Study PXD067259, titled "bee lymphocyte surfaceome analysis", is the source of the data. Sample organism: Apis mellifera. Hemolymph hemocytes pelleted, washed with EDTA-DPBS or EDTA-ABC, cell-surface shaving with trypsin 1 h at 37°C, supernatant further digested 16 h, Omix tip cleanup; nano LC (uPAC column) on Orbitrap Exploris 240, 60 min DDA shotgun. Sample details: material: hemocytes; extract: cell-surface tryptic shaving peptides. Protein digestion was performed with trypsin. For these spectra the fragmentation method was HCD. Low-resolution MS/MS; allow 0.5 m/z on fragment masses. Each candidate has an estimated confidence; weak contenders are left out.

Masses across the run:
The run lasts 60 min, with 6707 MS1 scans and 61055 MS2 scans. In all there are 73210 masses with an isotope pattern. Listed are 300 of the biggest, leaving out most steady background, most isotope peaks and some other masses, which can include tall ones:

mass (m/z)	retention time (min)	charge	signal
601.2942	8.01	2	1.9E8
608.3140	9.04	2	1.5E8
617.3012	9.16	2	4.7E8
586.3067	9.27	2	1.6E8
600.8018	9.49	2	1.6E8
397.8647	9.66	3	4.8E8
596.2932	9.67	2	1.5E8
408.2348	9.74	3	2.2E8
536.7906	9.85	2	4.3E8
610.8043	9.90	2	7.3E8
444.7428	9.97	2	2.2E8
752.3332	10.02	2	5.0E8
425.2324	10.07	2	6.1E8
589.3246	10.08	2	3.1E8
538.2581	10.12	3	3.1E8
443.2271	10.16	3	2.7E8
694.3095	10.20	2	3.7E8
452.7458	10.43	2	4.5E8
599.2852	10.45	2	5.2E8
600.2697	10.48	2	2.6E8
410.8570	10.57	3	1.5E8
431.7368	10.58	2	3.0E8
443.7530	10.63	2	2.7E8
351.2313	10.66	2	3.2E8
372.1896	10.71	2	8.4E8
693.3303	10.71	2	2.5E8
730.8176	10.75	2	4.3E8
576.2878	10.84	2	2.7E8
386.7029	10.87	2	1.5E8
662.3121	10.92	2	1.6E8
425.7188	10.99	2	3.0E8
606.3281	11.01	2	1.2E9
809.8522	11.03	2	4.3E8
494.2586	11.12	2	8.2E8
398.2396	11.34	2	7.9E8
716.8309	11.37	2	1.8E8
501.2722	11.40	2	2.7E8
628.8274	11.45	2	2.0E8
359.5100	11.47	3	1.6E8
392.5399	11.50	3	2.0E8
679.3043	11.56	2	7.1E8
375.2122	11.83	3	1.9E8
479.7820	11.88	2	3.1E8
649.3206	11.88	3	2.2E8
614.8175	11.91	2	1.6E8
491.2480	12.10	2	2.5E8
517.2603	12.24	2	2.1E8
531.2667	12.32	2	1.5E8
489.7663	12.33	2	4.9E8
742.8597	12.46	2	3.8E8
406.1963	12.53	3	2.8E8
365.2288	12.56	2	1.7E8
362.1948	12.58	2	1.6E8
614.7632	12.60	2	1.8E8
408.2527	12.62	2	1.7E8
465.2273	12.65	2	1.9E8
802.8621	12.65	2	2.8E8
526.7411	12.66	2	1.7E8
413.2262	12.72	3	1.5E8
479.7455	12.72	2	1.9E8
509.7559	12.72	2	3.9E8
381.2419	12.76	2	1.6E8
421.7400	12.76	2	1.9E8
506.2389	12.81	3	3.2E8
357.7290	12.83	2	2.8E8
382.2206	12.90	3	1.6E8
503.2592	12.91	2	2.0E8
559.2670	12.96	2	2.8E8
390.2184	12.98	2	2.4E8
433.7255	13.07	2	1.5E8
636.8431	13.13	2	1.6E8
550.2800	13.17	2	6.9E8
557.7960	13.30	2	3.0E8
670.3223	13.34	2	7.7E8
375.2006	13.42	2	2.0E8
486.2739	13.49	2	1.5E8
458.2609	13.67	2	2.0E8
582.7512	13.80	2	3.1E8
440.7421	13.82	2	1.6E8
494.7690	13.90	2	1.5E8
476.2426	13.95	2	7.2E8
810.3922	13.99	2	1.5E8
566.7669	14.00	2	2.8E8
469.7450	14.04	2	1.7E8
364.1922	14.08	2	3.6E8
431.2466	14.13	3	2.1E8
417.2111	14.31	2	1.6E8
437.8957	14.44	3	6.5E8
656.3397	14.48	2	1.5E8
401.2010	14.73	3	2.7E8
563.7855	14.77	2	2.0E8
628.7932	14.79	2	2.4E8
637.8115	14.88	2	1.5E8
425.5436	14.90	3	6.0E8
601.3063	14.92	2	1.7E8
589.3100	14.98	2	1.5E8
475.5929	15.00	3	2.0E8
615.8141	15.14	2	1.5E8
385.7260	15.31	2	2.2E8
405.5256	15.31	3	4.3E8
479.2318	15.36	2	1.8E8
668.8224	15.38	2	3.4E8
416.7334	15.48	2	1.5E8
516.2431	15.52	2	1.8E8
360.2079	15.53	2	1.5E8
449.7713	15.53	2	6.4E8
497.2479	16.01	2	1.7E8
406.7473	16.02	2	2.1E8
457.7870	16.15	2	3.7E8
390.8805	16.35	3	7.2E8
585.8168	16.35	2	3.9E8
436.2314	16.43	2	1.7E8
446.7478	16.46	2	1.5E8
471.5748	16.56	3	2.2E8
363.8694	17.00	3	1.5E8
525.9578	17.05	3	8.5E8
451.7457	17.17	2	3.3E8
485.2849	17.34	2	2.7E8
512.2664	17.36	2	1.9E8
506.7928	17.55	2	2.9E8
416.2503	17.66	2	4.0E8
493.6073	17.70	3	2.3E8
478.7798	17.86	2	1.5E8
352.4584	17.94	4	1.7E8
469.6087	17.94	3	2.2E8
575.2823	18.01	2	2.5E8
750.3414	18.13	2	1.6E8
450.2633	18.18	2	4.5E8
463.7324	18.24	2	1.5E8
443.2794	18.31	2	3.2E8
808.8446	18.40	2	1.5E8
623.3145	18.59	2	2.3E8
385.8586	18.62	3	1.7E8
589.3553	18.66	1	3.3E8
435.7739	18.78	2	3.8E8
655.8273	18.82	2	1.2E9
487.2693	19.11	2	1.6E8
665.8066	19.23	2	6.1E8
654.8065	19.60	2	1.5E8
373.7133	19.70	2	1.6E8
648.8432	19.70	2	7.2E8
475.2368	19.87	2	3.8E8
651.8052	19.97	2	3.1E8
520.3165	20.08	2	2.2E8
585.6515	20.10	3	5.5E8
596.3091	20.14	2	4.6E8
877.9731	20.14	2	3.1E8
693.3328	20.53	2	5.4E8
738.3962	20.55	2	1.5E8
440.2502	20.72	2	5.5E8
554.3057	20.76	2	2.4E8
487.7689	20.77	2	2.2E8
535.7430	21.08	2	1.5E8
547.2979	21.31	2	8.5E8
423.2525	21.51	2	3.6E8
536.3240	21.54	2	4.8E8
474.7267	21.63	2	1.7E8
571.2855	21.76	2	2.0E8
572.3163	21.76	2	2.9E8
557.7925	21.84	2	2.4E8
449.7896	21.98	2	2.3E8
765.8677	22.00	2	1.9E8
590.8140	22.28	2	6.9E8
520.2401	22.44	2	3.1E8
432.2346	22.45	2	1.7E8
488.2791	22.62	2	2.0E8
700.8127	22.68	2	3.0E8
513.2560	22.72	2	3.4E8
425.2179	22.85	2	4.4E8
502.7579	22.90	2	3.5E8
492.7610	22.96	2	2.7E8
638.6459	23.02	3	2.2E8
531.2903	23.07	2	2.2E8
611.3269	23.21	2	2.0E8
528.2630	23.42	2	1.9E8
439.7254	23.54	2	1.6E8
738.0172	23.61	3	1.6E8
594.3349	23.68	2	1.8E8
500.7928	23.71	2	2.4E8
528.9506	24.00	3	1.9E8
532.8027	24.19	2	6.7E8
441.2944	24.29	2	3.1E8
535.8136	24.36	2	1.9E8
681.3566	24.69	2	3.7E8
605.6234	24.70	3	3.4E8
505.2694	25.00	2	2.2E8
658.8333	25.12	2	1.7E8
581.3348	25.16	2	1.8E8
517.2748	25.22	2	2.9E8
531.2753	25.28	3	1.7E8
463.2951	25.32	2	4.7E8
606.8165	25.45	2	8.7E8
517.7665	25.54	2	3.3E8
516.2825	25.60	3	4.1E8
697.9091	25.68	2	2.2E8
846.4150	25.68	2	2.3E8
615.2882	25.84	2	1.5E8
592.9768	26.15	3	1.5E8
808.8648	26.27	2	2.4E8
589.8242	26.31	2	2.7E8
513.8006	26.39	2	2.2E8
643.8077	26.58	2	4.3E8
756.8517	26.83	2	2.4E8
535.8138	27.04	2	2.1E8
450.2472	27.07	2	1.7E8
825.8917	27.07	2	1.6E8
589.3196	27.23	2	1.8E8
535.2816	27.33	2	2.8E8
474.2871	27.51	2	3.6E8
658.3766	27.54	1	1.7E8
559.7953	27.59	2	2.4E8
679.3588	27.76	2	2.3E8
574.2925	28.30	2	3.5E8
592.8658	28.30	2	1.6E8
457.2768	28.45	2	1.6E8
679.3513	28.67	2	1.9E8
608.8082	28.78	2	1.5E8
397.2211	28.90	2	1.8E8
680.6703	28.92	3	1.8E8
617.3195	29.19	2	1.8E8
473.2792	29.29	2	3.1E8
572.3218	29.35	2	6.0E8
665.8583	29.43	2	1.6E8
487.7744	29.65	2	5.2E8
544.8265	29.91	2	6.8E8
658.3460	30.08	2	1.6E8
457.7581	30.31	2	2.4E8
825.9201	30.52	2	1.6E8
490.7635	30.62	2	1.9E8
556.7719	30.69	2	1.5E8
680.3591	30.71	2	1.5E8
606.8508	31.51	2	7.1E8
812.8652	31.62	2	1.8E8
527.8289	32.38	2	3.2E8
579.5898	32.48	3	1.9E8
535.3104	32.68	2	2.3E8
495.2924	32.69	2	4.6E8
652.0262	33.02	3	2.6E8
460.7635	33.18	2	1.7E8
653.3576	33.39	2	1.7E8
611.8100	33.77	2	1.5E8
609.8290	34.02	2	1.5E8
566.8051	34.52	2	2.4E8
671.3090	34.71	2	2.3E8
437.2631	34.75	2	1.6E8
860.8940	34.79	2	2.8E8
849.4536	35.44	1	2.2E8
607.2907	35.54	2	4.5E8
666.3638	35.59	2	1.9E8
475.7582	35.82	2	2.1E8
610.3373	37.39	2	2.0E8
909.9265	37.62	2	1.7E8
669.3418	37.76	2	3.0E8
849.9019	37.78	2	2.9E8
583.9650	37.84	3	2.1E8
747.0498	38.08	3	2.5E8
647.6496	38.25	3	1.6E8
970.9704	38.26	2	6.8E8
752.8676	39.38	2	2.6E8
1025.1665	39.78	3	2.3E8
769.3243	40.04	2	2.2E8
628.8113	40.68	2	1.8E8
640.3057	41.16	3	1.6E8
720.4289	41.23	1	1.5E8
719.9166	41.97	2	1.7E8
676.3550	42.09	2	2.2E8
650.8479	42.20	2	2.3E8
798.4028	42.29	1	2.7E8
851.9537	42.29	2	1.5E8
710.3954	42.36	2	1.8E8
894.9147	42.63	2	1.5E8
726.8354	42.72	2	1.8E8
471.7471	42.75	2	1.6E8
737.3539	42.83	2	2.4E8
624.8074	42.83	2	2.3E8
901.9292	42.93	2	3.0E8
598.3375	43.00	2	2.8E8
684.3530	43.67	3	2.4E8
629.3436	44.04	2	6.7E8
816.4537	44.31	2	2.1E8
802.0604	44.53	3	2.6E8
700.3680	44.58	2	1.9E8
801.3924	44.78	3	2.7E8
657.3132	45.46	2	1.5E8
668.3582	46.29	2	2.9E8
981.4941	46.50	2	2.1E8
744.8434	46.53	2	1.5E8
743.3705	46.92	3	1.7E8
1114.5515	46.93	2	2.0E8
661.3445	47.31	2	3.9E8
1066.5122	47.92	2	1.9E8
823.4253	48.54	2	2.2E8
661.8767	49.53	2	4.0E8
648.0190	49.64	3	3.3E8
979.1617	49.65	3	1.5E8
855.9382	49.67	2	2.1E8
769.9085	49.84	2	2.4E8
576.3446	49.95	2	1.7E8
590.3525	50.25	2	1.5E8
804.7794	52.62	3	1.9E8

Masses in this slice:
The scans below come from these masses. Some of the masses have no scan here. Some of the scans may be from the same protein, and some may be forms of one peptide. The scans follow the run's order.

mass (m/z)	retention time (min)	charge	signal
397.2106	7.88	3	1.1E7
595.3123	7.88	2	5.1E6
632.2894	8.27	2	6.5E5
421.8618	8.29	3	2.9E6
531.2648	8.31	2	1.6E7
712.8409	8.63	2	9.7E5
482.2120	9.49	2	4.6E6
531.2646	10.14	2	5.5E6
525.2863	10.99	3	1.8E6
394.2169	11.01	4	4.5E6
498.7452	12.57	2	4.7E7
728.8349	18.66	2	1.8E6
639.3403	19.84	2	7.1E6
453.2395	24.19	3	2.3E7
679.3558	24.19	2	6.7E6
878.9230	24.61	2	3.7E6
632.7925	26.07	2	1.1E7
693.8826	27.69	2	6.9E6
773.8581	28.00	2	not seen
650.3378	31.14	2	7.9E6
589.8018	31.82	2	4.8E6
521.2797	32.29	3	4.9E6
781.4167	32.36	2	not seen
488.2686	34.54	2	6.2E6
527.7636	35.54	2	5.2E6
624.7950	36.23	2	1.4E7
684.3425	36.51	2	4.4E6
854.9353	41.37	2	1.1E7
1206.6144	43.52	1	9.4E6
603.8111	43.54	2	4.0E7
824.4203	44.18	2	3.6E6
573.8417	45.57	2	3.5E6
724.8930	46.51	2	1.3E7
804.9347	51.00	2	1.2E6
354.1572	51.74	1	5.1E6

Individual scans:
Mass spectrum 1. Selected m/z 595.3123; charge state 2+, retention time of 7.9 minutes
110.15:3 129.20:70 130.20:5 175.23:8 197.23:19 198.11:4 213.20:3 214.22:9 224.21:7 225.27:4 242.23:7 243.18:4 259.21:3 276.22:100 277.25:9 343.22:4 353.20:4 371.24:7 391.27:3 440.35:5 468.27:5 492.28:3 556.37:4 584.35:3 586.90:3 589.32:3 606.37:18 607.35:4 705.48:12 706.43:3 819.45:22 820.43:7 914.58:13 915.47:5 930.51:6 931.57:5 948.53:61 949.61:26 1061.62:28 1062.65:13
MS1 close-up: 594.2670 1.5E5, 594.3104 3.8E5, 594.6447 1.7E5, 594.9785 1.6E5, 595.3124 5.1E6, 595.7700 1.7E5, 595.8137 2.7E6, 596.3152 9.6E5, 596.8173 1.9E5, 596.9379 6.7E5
Shortlist:
1. KIENVNTDTR (prob. 99%)
From: Peptidyl-prolyl cis-trans isomerase (Ppib, A0A7M6UEA8)
Ions assigned: 175.23 -> y1, 214.22 -> a2, 224.21 -> b2-H2O, 242.23 -> b2, 259.21 -> y2-NH3, 276.22 -> y2, 343.22 -> a3, 371.24 -> b3, 391.27 -> y3, 468.27 -> b4-NH3, 492.28 -> y4, 556.37 -> a5, 584.35 -> b5, 589.32 -> y5-NH3, 606.37 -> y5, 607.35 -> y5 isotope, 705.48 -> y6, 706.43 -> y6 isotope, 819.45 -> y7, 820.43 -> y7 isotope, 914.58 -> b8, 915.47 -> b8 isotope, 930.51 -> y8-H2O, 948.53 -> y8, 949.61 -> y8 isotope, 1061.62 -> y9, 1062.65 -> y9 isotope

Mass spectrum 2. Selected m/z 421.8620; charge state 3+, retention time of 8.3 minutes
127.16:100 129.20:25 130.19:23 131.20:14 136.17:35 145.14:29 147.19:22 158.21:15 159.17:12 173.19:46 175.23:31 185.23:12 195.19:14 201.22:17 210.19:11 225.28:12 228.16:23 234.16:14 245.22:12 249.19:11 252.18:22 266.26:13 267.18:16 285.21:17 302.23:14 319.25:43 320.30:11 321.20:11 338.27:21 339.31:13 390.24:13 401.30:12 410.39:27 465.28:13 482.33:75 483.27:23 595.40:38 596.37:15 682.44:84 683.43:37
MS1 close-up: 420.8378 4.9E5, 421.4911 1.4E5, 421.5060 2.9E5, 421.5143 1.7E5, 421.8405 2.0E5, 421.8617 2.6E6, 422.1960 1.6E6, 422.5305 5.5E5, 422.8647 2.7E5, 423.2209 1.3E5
Shortlist:
1. GDGTGGHSIYGSR (prob. 99%)
From: Peptidyl-prolyl cis-trans isomerase (Ppib, A0A7M6UEA8)
Ions assigned: 136.17 -> Y immonium, 145.14 -> a2, 158.21 -> y1-NH3, 173.19 -> b2, 175.23 -> y1, 245.22 -> y2-NH3, 302.23 -> y3-NH3, 319.25 -> y3, 410.39 -> y7++, 465.28 -> y4-NH3, 482.33 -> y4, 483.27 -> y4 isotope, 595.40 -> y5, 596.37 -> y5 isotope, 682.44 -> y6, 683.43 -> y6 isotope

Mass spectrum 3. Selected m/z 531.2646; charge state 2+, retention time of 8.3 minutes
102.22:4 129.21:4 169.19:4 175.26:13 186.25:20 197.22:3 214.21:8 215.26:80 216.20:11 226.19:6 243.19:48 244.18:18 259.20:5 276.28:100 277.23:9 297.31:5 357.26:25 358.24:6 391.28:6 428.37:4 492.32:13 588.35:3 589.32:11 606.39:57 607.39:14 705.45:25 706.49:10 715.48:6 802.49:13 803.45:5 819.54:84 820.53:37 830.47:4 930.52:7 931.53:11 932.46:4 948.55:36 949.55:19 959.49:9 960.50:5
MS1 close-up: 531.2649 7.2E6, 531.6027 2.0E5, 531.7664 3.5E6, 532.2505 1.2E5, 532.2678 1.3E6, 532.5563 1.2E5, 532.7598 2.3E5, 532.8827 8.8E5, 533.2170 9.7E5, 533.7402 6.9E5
Against scan 1, the neutral mass is about 128.10 Da lighter. Shared peaks include scan 1's y1, y2, y3, y4, y5, y6, y7 and y8. Shifted by that mass: that scan's b3 to 243.19 (b2 here).
Shortlist:
1. IENVNTDTR (prob. 99%)
From: Peptidyl-prolyl cis-trans isomerase (Ppib, A0A7M6UEA8)
Ions assigned: 175.26 -> y1, 215.26 -> a2, 226.19 -> b2-NH3, 243.19 -> b2, 259.20 -> y2-NH3, 276.28 -> y2, 357.26 -> b3, 358.24 -> b3 isotope, 391.28 -> y3, 428.37 -> a4, 492.32 -> y4, 588.35 -> y5-H2O, 589.32 -> y5-NH3, 606.39 -> y5, 607.39 -> y5 isotope, 705.45 -> y6, 706.49 -> y6 isotope, 802.49 -> y7-NH3, 803.45 -> y7-NH3 isotope, 819.54 -> y7, 820.53 -> y7 isotope, 930.52 -> y8-H2O, 931.53 -> y8-NH3, 932.46 -> y8-NH3 isotope, 948.55 -> y8, 949.55 -> y8 isotope

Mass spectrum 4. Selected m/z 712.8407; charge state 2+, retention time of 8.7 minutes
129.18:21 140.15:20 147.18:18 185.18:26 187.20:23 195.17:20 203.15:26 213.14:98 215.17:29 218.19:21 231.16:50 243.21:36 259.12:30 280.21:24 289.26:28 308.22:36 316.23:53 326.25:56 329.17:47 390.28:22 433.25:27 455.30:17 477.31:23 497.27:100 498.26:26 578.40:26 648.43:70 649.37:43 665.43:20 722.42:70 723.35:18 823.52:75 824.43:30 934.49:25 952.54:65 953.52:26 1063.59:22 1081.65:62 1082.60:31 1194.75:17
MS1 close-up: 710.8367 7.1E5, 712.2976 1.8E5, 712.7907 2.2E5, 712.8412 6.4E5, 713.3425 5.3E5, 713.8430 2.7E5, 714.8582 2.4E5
Shortlist:
1. ETIEETGSTSTAAK (prob. 99%)
From: Clustered mitochondria protein homolog (552519, A0A7M7TG27)
Ions assigned: 129.18 -> y1-H2O, 147.18 -> y1, 203.15 -> a2, 213.14 -> b2-H2O, 218.19 -> y2, 231.16 -> b2, 289.26 -> y3, 316.23 -> a3, 326.25 -> b3-H2O, 390.28 -> y4, 455.30 -> b4-H2O, 477.31 -> y5, 578.40 -> y6, 648.43 -> y13++, 665.43 -> y7, 722.42 -> y8, 723.35 -> y8 isotope, 823.52 -> y9, 824.43 -> y9 isotope, 934.49 -> y10-H2O, 952.54 -> y10, 953.52 -> y10 isotope, 1063.59 -> y11-H2O, 1081.65 -> y11, 1082.60 -> y11 isotope, 1194.75 -> y12

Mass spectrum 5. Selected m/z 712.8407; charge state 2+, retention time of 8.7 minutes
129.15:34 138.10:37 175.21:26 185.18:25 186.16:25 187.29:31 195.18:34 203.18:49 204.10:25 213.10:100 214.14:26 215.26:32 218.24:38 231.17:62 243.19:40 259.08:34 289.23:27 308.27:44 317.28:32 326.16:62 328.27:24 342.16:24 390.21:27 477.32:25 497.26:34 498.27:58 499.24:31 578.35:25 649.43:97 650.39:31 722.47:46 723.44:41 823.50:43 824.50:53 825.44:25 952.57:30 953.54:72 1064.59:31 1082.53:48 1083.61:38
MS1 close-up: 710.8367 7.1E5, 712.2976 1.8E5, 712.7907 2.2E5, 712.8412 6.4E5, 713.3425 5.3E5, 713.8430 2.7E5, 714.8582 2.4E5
The same precursor as scan 4 and at about the same time. Shared peaks include scan 4's y2, y3, y4, y5, y6, y8, y9 and y10.
Shortlist:
1. ETIEETGSTSTAAK (prob. 99%)
From: Clustered mitochondria protein homolog (552519, A0A7M7TG27)
Ions assigned: 129.15 -> y1-H2O, 203.18 -> a2, 213.10 -> b2-H2O, 218.24 -> y2, 231.17 -> b2, 289.23 -> y3, 326.16 -> b3-H2O, 390.21 -> y4, 477.32 -> y5, 578.35 -> y6, 722.47 -> y8, 823.50 -> y9, 952.57 -> y10

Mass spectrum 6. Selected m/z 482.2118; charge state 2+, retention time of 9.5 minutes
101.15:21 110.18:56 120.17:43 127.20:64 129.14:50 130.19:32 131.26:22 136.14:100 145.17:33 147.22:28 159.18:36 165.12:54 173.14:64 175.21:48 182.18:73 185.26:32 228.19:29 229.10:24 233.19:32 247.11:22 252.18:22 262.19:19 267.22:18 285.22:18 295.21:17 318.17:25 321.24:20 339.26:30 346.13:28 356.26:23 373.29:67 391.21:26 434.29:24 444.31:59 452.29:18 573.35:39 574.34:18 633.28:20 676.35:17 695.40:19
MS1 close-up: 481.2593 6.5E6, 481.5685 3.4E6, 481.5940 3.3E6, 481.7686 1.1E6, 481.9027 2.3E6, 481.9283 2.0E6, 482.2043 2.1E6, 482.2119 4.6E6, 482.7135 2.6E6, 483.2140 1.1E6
Against scan 2, this peptide measures about 300.16 Da lighter. Shared peaks include scan 2's b2. Moved by the same mass: that scan's y4 to 182.18 (y1 here), y5 to 295.21 (y2 here).
Shortlist:
1. GDGTGGHSIY (prob. 70%)
From: Peptidyl-prolyl cis-trans isomerase (Ppib, A0A7M6UEA8), if the peptide is right
Ions assigned: 110.18 -> H immonium, 136.14 -> Y immonium, 145.17 -> a2, 173.14 -> b2, 182.18 -> y1, 295.21 -> y2, 633.28 -> y6

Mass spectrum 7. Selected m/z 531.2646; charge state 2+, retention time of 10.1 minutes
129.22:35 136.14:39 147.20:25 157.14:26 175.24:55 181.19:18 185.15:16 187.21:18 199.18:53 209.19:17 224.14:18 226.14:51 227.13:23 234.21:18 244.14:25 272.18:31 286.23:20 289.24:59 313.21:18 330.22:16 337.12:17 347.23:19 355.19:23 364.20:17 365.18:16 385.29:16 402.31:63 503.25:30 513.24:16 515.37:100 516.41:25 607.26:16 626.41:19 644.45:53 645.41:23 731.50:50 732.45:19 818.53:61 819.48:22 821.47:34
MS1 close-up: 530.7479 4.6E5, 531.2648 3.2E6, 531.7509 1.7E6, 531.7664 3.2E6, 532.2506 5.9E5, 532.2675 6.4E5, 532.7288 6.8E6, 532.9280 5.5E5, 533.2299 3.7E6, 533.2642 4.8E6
Shortlist:
1. ENSSELINR (prob. 99%)
From: Acyl-CoA-binding domain-containing protein 4 isoform X1 (726922, A0A7M7GS98)
Ions assigned: 157.14 -> y1-H2O, 175.24 -> y1, 226.14 -> b2-H2O, 244.14 -> b2, 272.18 -> y2-NH3, 289.24 -> y2, 313.21 -> b3-H2O, 385.29 -> y3-NH3, 402.31 -> y3, 515.37 -> y4, 516.41 -> y4 isotope, 626.41 -> y5-H2O, 644.45 -> y5, 645.41 -> y5 isotope, 731.50 -> y6, 732.45 -> y6 isotope, 818.53 -> y7, 819.48 -> y7 isotope

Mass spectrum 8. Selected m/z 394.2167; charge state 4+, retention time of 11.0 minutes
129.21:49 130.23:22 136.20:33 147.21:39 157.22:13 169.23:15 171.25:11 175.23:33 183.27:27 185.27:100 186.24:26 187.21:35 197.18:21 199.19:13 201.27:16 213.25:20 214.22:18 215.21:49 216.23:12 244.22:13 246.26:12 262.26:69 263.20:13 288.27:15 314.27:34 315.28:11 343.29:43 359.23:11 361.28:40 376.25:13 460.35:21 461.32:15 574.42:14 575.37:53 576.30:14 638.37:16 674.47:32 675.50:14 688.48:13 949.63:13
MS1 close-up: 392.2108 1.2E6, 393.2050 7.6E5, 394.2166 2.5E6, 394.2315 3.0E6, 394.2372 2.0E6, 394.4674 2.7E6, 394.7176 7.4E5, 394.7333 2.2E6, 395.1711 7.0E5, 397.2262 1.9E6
Shortlist:
1. IDPNGKPTLSAHPAR (prob. 99%)
From: Nucleolar protein 10 (LOC724638, A0A7M7FY10)
Ions assigned: 157.22 -> y1-H2O, 175.23 -> y1, 201.27 -> a2, 246.26 -> y2, 343.29 -> y3, 376.25 -> y7++, 638.37 -> y6, 949.63 -> y9

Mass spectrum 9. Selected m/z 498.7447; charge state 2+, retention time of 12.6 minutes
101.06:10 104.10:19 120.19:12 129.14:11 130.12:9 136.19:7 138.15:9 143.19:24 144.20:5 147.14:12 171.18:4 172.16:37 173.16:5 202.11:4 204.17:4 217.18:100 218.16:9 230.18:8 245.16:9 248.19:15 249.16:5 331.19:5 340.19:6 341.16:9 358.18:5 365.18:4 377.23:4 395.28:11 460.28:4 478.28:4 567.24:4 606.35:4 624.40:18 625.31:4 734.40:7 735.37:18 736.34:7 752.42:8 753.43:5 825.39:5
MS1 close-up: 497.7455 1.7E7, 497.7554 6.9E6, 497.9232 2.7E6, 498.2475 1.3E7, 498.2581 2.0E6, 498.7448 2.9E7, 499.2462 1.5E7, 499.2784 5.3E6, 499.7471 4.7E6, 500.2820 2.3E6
Shortlist:
1. MIQGGDFTK (prob. 99%)
From: Peptidyl-prolyl cis-trans isomerase (Ppib, A0A7M6UEA8)
Ions assigned: 120.19 -> F immonium, 129.14 -> y1-H2O, 147.14 -> y1, 217.18 -> a2, 230.18 -> y2-H2O, 245.16 -> b2, 248.19 -> y2, 377.23 -> y3-H2O, 395.28 -> y3, 567.24 -> y5, 606.35 -> y6-H2O, 624.40 -> y6, 625.31 -> y6 isotope, 734.40 -> y7-H2O, 735.37 -> y7-NH3, 736.34 -> y7-NH3 isotope, 752.42 -> y7, 753.43 -> y7 isotope

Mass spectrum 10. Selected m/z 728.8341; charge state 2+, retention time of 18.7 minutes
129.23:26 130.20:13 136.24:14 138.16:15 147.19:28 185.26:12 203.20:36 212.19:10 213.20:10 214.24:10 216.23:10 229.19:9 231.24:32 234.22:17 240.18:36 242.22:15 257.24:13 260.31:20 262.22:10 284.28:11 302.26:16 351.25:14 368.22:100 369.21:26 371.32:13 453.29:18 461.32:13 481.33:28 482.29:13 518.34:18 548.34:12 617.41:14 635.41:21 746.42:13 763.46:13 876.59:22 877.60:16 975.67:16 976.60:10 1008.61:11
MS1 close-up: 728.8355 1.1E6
Shortlist:
1. TEAM[Oxidation]NNYVEELK (prob. 99%)
From: Acyl-CoA-binding domain-containing protein 4 isoform X1 (726922, A0A7M7GS98)
Ions assigned: 129.23 -> y1-H2O, 136.24 -> Y immonium, 147.19 -> y1, 203.20 -> a2, 213.20 -> b2-H2O, 231.24 -> b2, 242.22 -> y2-H2O, 260.31 -> y2, 284.28 -> b3-H2O, 302.26 -> b3, 371.32 -> y3-H2O, 518.34 -> y4, 617.41 -> y5, 763.46 -> y6-NH3, 1008.61 -> y8

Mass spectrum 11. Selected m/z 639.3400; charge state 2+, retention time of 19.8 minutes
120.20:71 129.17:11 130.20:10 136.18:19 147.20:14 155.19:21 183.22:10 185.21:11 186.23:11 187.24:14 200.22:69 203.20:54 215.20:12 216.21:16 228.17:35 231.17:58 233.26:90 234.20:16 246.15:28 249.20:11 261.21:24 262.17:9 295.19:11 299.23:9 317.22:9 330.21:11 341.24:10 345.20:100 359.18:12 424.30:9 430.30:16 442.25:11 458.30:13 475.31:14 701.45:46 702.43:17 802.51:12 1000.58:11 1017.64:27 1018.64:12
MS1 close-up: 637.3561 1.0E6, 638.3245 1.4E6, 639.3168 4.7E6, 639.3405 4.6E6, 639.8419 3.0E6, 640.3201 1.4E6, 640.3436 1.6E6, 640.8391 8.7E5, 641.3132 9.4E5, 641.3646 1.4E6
Shortlist:
1. FITNTPENTLK (prob. 99%)
From: Esterase E4 (LOC410187, A0A7M7TF51)
Ions assigned: 129.17 -> y1-H2O, 147.20 -> y1, 233.26 -> a2, 261.21 -> b2, 458.30 -> b4-H2O or y4-NH3, 475.31 -> y4, 701.45 -> y6, 702.43 -> y6 isotope, 802.51 -> y7, 1000.58 -> b9-H2O or y9-NH3, 1017.64 -> y9

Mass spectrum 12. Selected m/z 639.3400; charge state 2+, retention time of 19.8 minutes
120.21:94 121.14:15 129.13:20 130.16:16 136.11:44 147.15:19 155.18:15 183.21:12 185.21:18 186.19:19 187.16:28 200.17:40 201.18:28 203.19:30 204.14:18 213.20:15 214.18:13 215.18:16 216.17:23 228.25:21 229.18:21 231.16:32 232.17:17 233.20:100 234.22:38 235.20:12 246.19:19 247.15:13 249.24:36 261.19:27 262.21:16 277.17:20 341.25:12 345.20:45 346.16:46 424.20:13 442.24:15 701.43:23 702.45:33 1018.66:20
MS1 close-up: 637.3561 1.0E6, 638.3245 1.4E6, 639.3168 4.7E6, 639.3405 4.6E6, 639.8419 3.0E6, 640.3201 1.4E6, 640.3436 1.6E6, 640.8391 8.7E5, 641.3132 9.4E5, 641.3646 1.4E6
Same precursor as scan 11 and at about the same time. Shared peaks include scan 11's b2, y1 and y6.
Shortlist:
1. FITNTPENTLK (prob. 55%)
From: Esterase E4 (LOC410187, A0A7M7TF51), if the peptide is right
Ions assigned: 129.13 -> y1-H2O, 147.15 -> y1, 233.20 -> a2, 261.19 -> b2, 701.43 -> y6, 1018.66 -> b9

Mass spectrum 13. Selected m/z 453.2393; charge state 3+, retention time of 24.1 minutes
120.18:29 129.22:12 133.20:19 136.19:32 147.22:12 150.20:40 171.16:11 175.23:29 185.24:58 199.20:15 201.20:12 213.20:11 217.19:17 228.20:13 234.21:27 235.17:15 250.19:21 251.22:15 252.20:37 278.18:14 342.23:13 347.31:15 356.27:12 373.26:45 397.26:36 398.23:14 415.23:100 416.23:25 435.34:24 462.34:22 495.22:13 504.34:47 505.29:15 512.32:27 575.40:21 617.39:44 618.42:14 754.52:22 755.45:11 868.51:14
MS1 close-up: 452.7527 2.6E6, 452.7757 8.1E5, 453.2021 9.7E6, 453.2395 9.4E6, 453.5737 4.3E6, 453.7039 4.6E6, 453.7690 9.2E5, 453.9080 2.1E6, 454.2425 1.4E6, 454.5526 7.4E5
Shortlist:
1. VLNYNHLMPTR (prob. 99%)
From: 60S ribosomal protein L27 (412266, A0A7M7GAD5)
Ions assigned: 136.19 -> Y immonium, 175.23 -> y1, 185.24 -> a2, 213.20 -> b2, 252.20 -> y6+++, 356.27 -> y3-NH3, 373.26 -> y3, 462.34 -> a4, 504.34 -> y4, 505.29 -> y4 isotope, 617.39 -> y5, 618.42 -> y5 isotope, 754.52 -> y6, 755.45 -> y6 isotope, 868.51 -> y7

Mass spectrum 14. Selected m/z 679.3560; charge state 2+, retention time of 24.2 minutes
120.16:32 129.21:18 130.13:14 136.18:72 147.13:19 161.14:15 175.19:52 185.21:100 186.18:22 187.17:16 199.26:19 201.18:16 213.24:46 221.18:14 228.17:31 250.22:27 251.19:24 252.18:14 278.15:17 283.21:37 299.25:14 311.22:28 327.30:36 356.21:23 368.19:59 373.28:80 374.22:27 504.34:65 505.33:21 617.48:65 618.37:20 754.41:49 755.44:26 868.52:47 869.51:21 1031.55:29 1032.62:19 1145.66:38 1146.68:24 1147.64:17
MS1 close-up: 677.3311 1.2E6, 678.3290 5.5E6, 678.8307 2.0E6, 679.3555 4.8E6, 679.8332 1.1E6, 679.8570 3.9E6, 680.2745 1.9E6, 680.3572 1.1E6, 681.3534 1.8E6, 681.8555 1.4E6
Same neutral mass as scan 13, at another charge and at about the same time. Shared peaks include that scan's b2, y1, y3, y4, y5, y6 and y7.
Shortlist:
1. VLNYNHLMPTR (prob. 99%)
From: 60S ribosomal protein L27 (412266, A0A7M7GAD5)
Ions assigned: 136.18 -> Y immonium, 175.19 -> y1, 185.21 -> a2, 213.24 -> b2, 299.25 -> a3, 327.30 -> b3, 356.21 -> y3-NH3, 373.28 -> y3, 374.22 -> y3 isotope, 504.34 -> y4, 505.33 -> y4 isotope, 617.48 -> y5, 618.37 -> y5 isotope, 754.41 -> y6, 755.44 -> y6 isotope, 868.52 -> y7, 869.51 -> y7 isotope, 1031.55 -> y8, 1032.62 -> y8 isotope, 1145.66 -> y9, 1146.68 -> y9 isotope

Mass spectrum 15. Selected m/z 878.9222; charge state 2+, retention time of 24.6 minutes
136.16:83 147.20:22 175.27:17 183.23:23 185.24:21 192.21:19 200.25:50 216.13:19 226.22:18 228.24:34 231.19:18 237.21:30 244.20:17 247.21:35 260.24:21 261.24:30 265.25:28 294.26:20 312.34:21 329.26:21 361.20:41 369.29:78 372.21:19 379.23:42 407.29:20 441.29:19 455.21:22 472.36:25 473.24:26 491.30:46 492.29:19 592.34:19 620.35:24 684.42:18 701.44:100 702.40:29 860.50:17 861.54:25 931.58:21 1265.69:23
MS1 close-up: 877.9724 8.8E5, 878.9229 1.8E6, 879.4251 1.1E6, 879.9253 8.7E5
Shortlist:
1. YTNINGYTEPLTENK (prob. 99%)
From: Acyl-CoA-binding domain-containing protein 4 isoform X1 (726922, A0A7M7GS98)
Ions assigned: 147.20 -> y1, 237.21 -> a2, 244.20 -> y2-NH3, 247.21 -> b2-H2O, 261.24 -> y2, 265.25 -> b2, 361.20 -> b3-H2O, 372.21 -> y3-H2O, 379.23 -> b3, 473.24 -> y4-H2O, 491.30 -> y4, 492.29 -> b4, 684.42 -> y6-NH3, 701.44 -> y6, 702.40 -> y6 isotope, 931.58 -> y8, 1265.69 -> y11

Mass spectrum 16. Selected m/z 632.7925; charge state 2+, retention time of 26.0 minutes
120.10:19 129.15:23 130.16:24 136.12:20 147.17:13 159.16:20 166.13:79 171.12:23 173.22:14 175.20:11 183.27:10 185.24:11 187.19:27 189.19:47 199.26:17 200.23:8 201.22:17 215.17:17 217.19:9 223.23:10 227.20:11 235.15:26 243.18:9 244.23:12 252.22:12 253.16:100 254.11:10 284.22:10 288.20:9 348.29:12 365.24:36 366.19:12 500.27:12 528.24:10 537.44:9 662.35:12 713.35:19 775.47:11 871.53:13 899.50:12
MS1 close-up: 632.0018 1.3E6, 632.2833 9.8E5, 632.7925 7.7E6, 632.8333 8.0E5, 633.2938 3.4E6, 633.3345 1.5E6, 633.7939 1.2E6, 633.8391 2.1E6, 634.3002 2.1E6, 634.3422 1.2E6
Shortlist:
1. LNHYGAGWLSM[Oxidation] (prob. 99%)
From: Peptidyl-prolyl cis-trans isomerase (Ppib, A0A7M6UEA8)
Ions assigned: 136.12 -> Y immonium, 159.16 -> W immonium, 166.13 -> y1, 235.15 -> y2-H2O, 253.16 -> y2, 348.29 -> b3-NH3 or y3-H2O, 365.24 -> b3, 366.19 -> y3, 500.27 -> a4, 528.24 -> b4, 662.35 -> y6-H2O, 713.35 -> b7, 899.50 -> b8

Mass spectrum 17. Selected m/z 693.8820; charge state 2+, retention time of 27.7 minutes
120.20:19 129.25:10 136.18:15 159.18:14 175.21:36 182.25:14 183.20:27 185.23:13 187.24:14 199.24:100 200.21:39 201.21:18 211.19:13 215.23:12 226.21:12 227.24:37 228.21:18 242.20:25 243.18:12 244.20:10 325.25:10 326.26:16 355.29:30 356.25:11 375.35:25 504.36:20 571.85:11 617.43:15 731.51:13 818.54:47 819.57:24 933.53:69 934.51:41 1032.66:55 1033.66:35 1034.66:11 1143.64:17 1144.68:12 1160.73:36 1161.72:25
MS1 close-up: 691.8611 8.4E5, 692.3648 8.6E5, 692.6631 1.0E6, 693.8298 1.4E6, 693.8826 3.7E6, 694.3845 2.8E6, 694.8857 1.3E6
Shortlist:
1. LIQVDSNLETVR (prob. 99%)
From: Esterase E4 (LOC410187, A0A7M7TF51)
Ions assigned: 175.21 -> y1, 199.24 -> a2, 227.24 -> b2, 355.29 -> b3, 375.35 -> y3, 504.36 -> y4, 571.85 -> y10-H2O++, 617.43 -> y5, 731.51 -> y6, 818.54 -> y7, 819.57 -> y7 isotope, 933.53 -> y8, 934.51 -> y8 isotope, 1032.66 -> y9, 1033.66 -> y9 isotope, 1143.64 -> y10-NH3, 1144.68 -> y10-NH3 isotope, 1160.73 -> y10, 1161.72 -> y10 isotope

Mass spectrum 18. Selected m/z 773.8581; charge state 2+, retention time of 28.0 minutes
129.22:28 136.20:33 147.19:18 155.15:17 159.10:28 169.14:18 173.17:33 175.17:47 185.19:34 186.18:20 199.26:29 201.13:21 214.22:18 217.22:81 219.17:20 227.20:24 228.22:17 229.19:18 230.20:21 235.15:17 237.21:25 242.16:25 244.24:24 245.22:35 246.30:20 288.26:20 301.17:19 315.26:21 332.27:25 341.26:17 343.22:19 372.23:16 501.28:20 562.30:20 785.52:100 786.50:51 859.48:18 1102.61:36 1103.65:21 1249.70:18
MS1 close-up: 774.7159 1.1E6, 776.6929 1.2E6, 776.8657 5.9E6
Shortlist:
1. EAPFSDDPEALAER (prob. 90%)
From: choline-phosphate cytidylyltransferase (412303, A0A7M7L7L3)
Ions assigned: 173.17 -> a2, 175.17 -> y1, 201.13 -> b2, 785.52 -> y7, 786.50 -> y7 isotope, 859.48 -> b8, 1102.61 -> y10, 1103.65 -> y10 isotope, 1249.70 -> y11

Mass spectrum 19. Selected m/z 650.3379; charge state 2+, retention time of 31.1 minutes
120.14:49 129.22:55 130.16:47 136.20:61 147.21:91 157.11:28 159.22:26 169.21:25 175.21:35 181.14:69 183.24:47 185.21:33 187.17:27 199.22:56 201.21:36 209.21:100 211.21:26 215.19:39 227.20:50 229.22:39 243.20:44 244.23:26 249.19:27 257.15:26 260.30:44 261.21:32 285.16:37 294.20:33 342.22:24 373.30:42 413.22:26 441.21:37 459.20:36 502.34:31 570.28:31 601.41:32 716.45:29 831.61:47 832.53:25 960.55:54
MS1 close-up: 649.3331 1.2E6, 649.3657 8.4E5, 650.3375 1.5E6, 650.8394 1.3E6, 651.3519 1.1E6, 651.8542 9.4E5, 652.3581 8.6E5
Shortlist:
1. EPIEDDVELIK (prob. 99%)
From: 28S ribosomal protein S22, mitochondrial (LOC726000, A0A7M7FZT1)
Ions assigned: 129.22 -> y1-H2O, 147.21 -> y1, 199.22 -> a2, 209.21 -> b2-H2O, 227.20 -> b2, 260.30 -> y2, 373.30 -> y3, 502.34 -> y4, 601.41 -> y5, 716.45 -> y6, 831.61 -> y7, 832.53 -> y7 isotope, 960.55 -> y8

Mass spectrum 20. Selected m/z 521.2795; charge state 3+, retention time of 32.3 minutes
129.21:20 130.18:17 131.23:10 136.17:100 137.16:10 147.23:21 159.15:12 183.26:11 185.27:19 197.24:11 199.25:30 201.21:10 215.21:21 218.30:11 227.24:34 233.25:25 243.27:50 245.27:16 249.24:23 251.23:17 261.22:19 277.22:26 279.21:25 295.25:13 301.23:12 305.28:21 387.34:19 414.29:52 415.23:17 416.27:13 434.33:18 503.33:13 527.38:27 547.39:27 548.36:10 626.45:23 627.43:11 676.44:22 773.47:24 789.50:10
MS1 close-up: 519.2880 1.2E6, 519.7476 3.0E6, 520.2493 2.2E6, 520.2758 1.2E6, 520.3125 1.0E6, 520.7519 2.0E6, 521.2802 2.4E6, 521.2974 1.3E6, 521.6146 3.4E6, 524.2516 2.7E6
Shortlist:
1. LYHLVYPEIESAK (prob. 99%)
From: 28S ribosomal protein S22, mitochondrial (LOC726000, A0A7M7FZT1)
Ions assigned: 129.21 -> y1-H2O, 136.17 -> Y immonium, 147.23 -> y1, 201.21 -> y2-NH3, 218.30 -> y2, 249.24 -> a2, 277.22 -> b2, 305.28 -> y3, 387.34 -> y7++, 414.29 -> b3, 415.23 -> b3 isotope, 434.33 -> y4, 527.38 -> b4, 547.39 -> y5, 548.36 -> y5 isotope, 626.45 -> b5, 627.43 -> b5 isotope, 676.44 -> y6, 773.47 -> y7, 789.50 -> b6

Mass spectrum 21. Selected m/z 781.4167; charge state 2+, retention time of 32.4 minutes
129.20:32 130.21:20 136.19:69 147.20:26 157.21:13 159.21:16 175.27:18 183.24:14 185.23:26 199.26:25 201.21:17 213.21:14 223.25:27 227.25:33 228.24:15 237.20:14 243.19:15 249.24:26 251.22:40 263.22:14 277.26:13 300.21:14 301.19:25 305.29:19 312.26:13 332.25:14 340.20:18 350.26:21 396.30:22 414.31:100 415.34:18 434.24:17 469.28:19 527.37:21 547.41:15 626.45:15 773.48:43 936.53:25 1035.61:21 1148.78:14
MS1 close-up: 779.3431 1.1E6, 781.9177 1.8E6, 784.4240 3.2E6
Same neutral mass as scan 20, at another charge and at about the same time. Recurring here: that scan's b3, b4, b5, y1, y3, y4, y5 and y7.
Shortlist:
1. LYHLVYPEIESAK (prob. 99%)
From: 28S ribosomal protein S22, mitochondrial (LOC726000, A0A7M7FZT1)
Ions assigned: 129.20 -> y1-H2O, 136.19 -> Y immonium, 147.20 -> y1, 201.21 -> y2-NH3, 249.24 -> a2, 277.26 -> b2, 305.29 -> y3, 396.30 -> b3-H2O, 414.31 -> b3, 415.34 -> b3 isotope, 434.24 -> y4, 527.37 -> b4, 547.41 -> y5, 626.45 -> b5, 773.48 -> y7, 936.53 -> y8, 1035.61 -> y9, 1148.78 -> y10

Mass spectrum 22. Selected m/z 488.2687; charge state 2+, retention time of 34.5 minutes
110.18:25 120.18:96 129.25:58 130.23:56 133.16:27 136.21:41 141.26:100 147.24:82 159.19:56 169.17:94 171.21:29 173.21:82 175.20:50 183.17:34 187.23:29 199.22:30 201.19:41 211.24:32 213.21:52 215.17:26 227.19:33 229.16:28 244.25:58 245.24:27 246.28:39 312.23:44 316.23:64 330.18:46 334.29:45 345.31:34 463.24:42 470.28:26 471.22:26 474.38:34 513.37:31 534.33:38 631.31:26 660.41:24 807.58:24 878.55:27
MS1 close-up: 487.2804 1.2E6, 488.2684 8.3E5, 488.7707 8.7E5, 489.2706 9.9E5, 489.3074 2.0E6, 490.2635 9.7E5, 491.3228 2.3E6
Shortlist:
1. PAFWEVVK (prob. 99%)
From: Acyl-CoA-binding domain-containing protein 4 isoform X1 (726922, A0A7M7GS98)
Ions assigned: 120.18 -> F immonium, 129.25 -> y1-H2O, 141.26 -> a2, 147.24 -> y1, 159.19 -> W immonium, 169.17 -> b2, 246.28 -> y2, 316.23 -> b3, 345.31 -> y3, 474.38 -> y4, 631.31 -> b5, 660.41 -> y5, 807.58 -> y6, 878.55 -> y7

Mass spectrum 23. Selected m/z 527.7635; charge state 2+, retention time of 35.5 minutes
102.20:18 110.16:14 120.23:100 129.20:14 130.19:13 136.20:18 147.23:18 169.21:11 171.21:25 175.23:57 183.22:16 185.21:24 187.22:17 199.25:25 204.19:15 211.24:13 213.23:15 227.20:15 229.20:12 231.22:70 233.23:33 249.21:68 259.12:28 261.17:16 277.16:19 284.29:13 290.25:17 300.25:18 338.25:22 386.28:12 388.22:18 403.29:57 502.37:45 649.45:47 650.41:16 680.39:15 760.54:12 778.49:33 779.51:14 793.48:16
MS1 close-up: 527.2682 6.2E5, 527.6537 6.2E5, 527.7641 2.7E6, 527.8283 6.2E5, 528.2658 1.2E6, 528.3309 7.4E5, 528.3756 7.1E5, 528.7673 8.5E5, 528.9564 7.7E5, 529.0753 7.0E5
Shortlist:
1. EFEFVLDR (prob. 99%)
From: 28S ribosomal protein S22, mitochondrial (LOC726000, A0A7M7FZT1)
Ions assigned: 102.20 -> a1, 120.23 -> F immonium, 175.23 -> y1, 249.21 -> a2, 259.12 -> b2-H2O, 277.16 -> b2, 290.25 -> y2, 386.28 -> y3-NH3, 388.22 -> b3-H2O, 403.29 -> y3, 502.37 -> y4, 649.45 -> y5, 650.41 -> y5 isotope, 778.49 -> y6, 779.51 -> y6 isotope

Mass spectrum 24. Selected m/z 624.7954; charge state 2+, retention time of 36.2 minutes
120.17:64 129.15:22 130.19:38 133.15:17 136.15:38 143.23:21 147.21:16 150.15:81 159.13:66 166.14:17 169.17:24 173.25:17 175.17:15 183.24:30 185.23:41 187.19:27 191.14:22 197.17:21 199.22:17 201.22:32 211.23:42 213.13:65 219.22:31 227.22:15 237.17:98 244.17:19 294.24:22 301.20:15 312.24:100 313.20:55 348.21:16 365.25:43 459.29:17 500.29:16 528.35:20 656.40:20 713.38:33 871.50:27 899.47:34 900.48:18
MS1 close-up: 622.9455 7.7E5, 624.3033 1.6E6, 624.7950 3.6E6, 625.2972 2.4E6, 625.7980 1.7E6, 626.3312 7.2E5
Compared with scan 16, this peptide measures about 15.99 Da lighter. The peaks in common include that scan's b3, b4, b7 and b8. Moved by the same mass: that scan's y1 to 150.15, y2 to 237.17.
Shortlist:
1. LNHYGAGWLSM (prob. 99%)
From: Peptidyl-prolyl cis-trans isomerase (Ppib, A0A7M6UEA8)
Ions assigned: 136.15 -> Y immonium, 150.15 -> y1, 159.13 -> W immonium, 211.23 -> b2-NH3, 237.17 -> y2, 348.21 -> b3-NH3, 365.25 -> b3, 500.29 -> a4, 528.35 -> b4, 656.40 -> b6, 713.38 -> b7, 871.50 -> a8, 899.47 -> b8, 900.48 -> b8 isotope

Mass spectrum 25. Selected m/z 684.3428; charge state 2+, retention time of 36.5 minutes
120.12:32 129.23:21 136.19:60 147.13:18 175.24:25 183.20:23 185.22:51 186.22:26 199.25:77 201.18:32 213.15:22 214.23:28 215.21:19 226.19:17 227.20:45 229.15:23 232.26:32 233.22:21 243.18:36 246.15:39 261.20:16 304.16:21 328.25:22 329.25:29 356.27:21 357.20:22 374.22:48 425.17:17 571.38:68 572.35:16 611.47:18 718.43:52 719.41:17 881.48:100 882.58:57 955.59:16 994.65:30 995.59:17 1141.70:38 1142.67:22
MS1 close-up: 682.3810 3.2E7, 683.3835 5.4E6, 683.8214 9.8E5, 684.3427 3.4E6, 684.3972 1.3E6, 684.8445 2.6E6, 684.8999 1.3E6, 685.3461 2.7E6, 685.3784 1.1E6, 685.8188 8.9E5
Shortlist:
1. MNQIYFPIEGR (prob. 98%)
From: 28S ribosomal protein S22, mitochondrial (LOC726000, A0A7M7FZT1)
Ions assigned: 120.12 -> F immonium, 136.19 -> Y immonium, 175.24 -> y1, 214.23 -> y2-H2O, 229.15 -> b2-NH3, 232.26 -> y2, 246.15 -> b2, 356.27 -> b3-H2O, 357.20 -> b3-NH3, 374.22 -> b3, 571.38 -> y5, 572.35 -> y5 isotope, 718.43 -> y6, 719.41 -> y6 isotope, 881.48 -> y7, 882.58 -> y7 isotope, 994.65 -> y8, 995.59 -> y8 isotope

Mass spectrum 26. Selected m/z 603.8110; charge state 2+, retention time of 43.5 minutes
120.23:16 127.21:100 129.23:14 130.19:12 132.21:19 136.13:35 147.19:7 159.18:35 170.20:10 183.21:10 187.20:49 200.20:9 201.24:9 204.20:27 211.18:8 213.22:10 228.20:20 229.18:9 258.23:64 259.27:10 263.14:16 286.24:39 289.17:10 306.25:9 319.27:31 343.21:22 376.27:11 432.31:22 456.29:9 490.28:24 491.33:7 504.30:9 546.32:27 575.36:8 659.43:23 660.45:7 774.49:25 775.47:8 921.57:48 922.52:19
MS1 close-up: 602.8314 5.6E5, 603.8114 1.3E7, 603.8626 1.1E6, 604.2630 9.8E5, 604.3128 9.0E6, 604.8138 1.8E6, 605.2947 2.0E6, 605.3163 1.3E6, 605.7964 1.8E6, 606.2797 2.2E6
Shortlist:
1. VWFDINIDGK (prob. 99%)
From: Peptidyl-prolyl cis-trans isomerase (Ppib, A0A7M6UEA8)
Ions assigned: 120.23 -> F immonium, 129.23 -> y1-H2O, 147.19 -> y1, 159.18 -> W immonium, 187.20 -> y2-NH3, 204.20 -> y2, 258.23 -> a2, 286.24 -> b2, 319.27 -> y3, 432.31 -> y4, 546.32 -> y5, 659.43 -> y6, 660.45 -> y6 isotope, 774.49 -> y7, 775.47 -> b6, 921.57 -> y8, 922.52 -> y8 isotope

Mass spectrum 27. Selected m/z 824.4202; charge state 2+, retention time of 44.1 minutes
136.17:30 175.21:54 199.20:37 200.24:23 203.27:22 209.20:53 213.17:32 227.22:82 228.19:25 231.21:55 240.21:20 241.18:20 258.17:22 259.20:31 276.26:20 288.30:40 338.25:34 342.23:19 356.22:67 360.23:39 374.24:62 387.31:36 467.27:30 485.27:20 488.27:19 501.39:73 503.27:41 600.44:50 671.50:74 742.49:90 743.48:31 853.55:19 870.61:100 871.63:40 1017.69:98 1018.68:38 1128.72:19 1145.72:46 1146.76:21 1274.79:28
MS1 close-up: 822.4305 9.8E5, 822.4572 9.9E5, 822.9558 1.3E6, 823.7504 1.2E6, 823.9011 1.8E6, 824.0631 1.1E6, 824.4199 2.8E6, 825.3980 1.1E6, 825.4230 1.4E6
Shortlist:
1. [Acetyl]-TTEEQFQAAVNVIR (prob. 99%)
From: Acyl-CoA-binding domain-containing protein 4 isoform X1 (726922, A0A7M7GS98)
Ions assigned: 175.21 -> y1, 227.22 -> b2-H2O, 288.30 -> y2, 356.22 -> b3-H2O, 374.24 -> b3, 387.31 -> y3, 485.27 -> b4-H2O, 501.39 -> y4, 503.27 -> b4, 600.44 -> y5, 671.50 -> y6, 742.49 -> y7, 743.48 -> y7 isotope, 853.55 -> y8-NH3, 870.61 -> y8, 871.63 -> y8 isotope, 1017.69 -> y9, 1018.68 -> y9 isotope, 1128.72 -> y10-NH3, 1145.72 -> y10, 1146.76 -> y10 isotope, 1274.79 -> y11

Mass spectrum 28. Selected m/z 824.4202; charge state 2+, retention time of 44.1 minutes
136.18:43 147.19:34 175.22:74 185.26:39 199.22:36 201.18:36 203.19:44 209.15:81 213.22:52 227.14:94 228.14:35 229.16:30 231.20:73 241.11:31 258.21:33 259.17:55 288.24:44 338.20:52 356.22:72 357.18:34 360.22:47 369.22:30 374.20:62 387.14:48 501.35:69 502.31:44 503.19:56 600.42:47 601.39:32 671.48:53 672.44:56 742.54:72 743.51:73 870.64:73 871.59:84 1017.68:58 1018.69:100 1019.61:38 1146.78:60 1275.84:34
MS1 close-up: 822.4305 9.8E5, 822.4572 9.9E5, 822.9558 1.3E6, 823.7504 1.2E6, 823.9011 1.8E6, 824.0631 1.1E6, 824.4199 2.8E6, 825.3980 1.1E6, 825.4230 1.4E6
The same precursor as scan 27 and at about the same time. Shared peaks include that scan's y1, y2, y4, y5, y6, y7, y8 and y9.
Shortlist:
1. [Acetyl]-TTEEQFQAAVNVIR (prob. 99%)
From: Acyl-CoA-binding domain-containing protein 4 isoform X1 (726922, A0A7M7GS98)
Ions assigned: 175.22 -> y1, 227.14 -> b2-H2O, 288.24 -> y2, 356.22 -> b3-H2O, 369.22 -> y3-H2O, 374.20 -> b3, 501.35 -> y4, 503.19 -> b4, 600.42 -> y5, 671.48 -> y6, 742.54 -> y7, 870.64 -> y8, 1017.68 -> y9

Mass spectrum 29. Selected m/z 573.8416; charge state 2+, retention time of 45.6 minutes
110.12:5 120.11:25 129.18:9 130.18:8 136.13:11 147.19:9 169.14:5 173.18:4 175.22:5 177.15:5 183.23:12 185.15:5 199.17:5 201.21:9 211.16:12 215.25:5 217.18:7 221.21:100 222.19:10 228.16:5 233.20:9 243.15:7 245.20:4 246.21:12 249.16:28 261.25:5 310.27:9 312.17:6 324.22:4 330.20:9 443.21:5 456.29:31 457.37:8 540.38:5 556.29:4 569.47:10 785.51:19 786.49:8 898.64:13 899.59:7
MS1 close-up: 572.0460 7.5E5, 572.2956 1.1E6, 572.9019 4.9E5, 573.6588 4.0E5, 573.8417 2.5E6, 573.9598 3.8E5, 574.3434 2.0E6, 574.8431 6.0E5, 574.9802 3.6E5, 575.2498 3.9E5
Shortlist:
1. TFLSELPIVK (prob. 99%)
From: Esterase E4 (LOC410187, A0A7M7TF51)
Ions assigned: 120.11 -> F immonium, 129.18 -> y1-H2O, 147.19 -> y1, 221.21 -> a2, 228.16 -> y2-H2O, 246.21 -> y2, 249.16 -> b2, 456.29 -> y4, 457.37 -> y4 isotope, 569.47 -> y5, 785.51 -> y7, 786.49 -> y7 isotope, 898.64 -> y8, 899.59 -> y8 isotope

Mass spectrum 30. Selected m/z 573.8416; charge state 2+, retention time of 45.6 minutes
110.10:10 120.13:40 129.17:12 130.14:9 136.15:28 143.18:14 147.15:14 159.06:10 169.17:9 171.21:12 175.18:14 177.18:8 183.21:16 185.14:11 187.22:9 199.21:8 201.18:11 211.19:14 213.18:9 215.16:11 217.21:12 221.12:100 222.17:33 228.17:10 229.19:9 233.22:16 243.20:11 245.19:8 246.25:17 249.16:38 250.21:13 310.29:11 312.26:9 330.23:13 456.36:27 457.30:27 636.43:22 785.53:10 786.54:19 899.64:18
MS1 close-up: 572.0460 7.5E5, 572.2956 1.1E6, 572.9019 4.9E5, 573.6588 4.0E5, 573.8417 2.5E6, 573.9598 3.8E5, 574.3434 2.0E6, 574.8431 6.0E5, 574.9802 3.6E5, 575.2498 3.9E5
The same precursor as scan 29 and at about the same time. Shared peaks include that scan's b2, y1, y2, y4 and y7.
Shortlist:
1. TFLSELPIVK (prob. 90%)
From: Esterase E4 (LOC410187, A0A7M7TF51)
Ions assigned: 120.13 -> F immonium, 129.17 -> y1-H2O, 147.15 -> y1, 221.12 -> a2, 228.17 -> y2-H2O, 246.25 -> y2, 249.16 -> b2, 456.36 -> y4, 785.53 -> y7

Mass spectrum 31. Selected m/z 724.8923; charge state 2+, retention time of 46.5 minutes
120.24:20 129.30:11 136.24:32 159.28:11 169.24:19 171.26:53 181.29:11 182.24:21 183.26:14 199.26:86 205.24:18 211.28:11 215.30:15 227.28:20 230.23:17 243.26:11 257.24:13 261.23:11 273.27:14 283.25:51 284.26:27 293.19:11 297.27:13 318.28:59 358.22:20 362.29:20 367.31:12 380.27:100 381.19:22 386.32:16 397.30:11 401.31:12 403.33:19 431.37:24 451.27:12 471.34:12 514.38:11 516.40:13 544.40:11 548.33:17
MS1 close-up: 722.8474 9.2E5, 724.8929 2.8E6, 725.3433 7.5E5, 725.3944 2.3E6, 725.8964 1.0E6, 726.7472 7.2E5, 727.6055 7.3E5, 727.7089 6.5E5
Shortlist:
1. FGLLLTQQPAPTY (prob. 99%)
From: Nucleolar protein 10 (LOC724638, A0A7M7FY10)
Ions assigned: 136.24 -> Y immonium, 182.24 -> y1, 205.24 -> b2, 283.25 -> y2, 318.28 -> b3, 362.29 -> y3-H2O, 380.27 -> y3, 381.19 -> y3 isotope, 403.33 -> a4, 431.37 -> b4, 451.27 -> y4, 516.40 -> a5, 544.40 -> b5, 548.33 -> y5

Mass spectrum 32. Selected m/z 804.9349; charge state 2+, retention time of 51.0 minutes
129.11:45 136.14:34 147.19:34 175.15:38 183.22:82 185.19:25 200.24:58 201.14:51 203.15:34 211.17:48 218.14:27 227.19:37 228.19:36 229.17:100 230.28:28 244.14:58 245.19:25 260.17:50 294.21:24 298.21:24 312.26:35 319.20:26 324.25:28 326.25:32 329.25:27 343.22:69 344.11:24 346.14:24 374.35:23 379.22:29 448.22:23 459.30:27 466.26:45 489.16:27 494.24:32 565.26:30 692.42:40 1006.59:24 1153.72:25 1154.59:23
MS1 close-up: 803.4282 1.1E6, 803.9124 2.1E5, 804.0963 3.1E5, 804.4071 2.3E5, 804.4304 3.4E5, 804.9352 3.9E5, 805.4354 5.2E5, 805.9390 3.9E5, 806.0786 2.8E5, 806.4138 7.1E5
Shortlist:
1. VENIFTNLIAEFAK (prob. 99%)
From: Esterase E4 (LOC410187, A0A7M7TF51)
Ions assigned: 129.11 -> y1-H2O, 147.19 -> y1, 200.24 -> y2-H2O, 211.17 -> b2-H2O, 218.14 -> y2, 229.17 -> b2, 326.25 -> b3-NH3, 343.22 -> b3, 494.24 -> y4, 565.26 -> y5, 1006.59 -> y9, 1153.72 -> y10, 1154.59 -> y10 isotope

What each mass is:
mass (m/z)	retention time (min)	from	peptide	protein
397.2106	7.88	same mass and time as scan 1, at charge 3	KIENVNTDTR	Ppib
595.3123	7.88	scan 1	KIENVNTDTR	Ppib
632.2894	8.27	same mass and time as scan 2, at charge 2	GDGTGGHSIYGSR	Ppib
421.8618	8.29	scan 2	GDGTGGHSIYGSR	Ppib
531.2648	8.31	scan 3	IENVNTDTR	Ppib
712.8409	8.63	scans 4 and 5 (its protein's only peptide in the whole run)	ETIEETGSTSTAAK	Clustered mitochondria protein homolog (A0A7M7TG27) (rests on one peptide)
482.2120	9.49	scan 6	GDGTGGHSIY (uncertain)	Ppib, if the peptide is right
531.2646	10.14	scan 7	ENSSELINR	Acyl-CoA-binding domain-containing protein 4 isoform X1 (A0A7M7GS98)
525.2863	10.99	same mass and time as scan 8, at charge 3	IDPNGKPTLSAHPAR	Nucleolar protein 10 (A0A7M7FY10)
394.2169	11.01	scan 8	IDPNGKPTLSAHPAR	Nucleolar protein 10 (A0A7M7FY10)
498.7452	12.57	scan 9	MIQGGDFTK	Ppib
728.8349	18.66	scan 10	TEAM[Oxidation]NNYVEELK	Acyl-CoA-binding domain-containing protein 4 isoform X1 (A0A7M7GS98)
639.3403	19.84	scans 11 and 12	FITNTPENTLK	Esterase E4 (A0A7M7TF51)
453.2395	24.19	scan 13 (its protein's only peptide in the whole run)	VLNYNHLMPTR	60S ribosomal protein L27 (A0A7M7GAD5) (rests on one peptide)
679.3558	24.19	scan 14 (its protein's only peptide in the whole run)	VLNYNHLMPTR	60S ribosomal protein L27 (A0A7M7GAD5) (rests on one peptide)
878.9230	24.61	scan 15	YTNINGYTEPLTENK	Acyl-CoA-binding domain-containing protein 4 isoform X1 (A0A7M7GS98)
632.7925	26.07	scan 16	LNHYGAGWLSM[Oxidation]	Ppib
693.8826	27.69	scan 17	LIQVDSNLETVR	Esterase E4 (A0A7M7TF51)
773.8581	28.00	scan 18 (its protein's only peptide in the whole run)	EAPFSDDPEALAER	choline-phosphate cytidylyltransferase (A0A7M7L7L3) (rests on one peptide)
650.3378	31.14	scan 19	EPIEDDVELIK	28S ribosomal protein S22, mitochondrial (A0A7M7FZT1)
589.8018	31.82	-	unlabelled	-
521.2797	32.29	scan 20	LYHLVYPEIESAK	28S ribosomal protein S22, mitochondrial (A0A7M7FZT1)
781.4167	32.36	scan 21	LYHLVYPEIESAK	28S ribosomal protein S22, mitochondrial (A0A7M7FZT1)
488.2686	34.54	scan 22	PAFWEVVK	Acyl-CoA-binding domain-containing protein 4 isoform X1 (A0A7M7GS98)
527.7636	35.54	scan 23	EFEFVLDR	28S ribosomal protein S22, mitochondrial (A0A7M7FZT1)
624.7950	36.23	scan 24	LNHYGAGWLSM	Ppib
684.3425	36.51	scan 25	MNQIYFPIEGR	28S ribosomal protein S22, mitochondrial (A0A7M7FZT1)
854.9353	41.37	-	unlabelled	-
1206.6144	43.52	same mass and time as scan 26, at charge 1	VWFDINIDGK	Ppib
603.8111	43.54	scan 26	VWFDINIDGK	Ppib
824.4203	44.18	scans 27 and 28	[Acetyl]-TTEEQFQAAVNVIR	Acyl-CoA-binding domain-containing protein 4 isoform X1 (A0A7M7GS98)
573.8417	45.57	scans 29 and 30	TFLSELPIVK	Esterase E4 (A0A7M7TF51)
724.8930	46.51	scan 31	FGLLLTQQPAPTY	Nucleolar protein 10 (A0A7M7FY10)
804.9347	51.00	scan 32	VENIFTNLIAEFAK	Esterase E4 (A0A7M7TF51)
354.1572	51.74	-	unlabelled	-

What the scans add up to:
- Scans 1, 2, 3, 9, 16, 24 and 26: 6 peptides of Peptidyl-prolyl cis-trans isomerase (Ppib, A0A7M6UEA8). These scans cover residues 32-41, 87-108, 116-126 and 167-176 of its 206 residues. Scan 6 may belong here too.
- Scans 7, 10, 15, 22, 27 and 28: 5 peptides of Acyl-CoA-binding domain-containing protein 4 isoform X1 (726922, A0A7M7GS98). These scans cover residues 2-15, 50-57, 73-84 and 225-248 of its 350 residues.
- Scans 8 and 31: 2 peptides of Nucleolar protein 10 (LOC724638, A0A7M7FY10). These scans cover residues 20-34 and 52-64 of its 64 residues.
- Scans 11, 17, 29, 30 and 32: 4 peptides of Esterase E4 (LOC410187, A0A7M7TF51). These scans cover residues 298-309, 341-351, 479-488 and 530-543 of its 653 residues. Scan 12 may belong here too.
- Scans 19, 20, 21, 23 and 25: 4 peptides of 28S ribosomal protein S22, mitochondrial (LOC726000, A0A7M7FZT1). These scans cover residues 167-177, 198-205 and 278-301 of its 344 residues.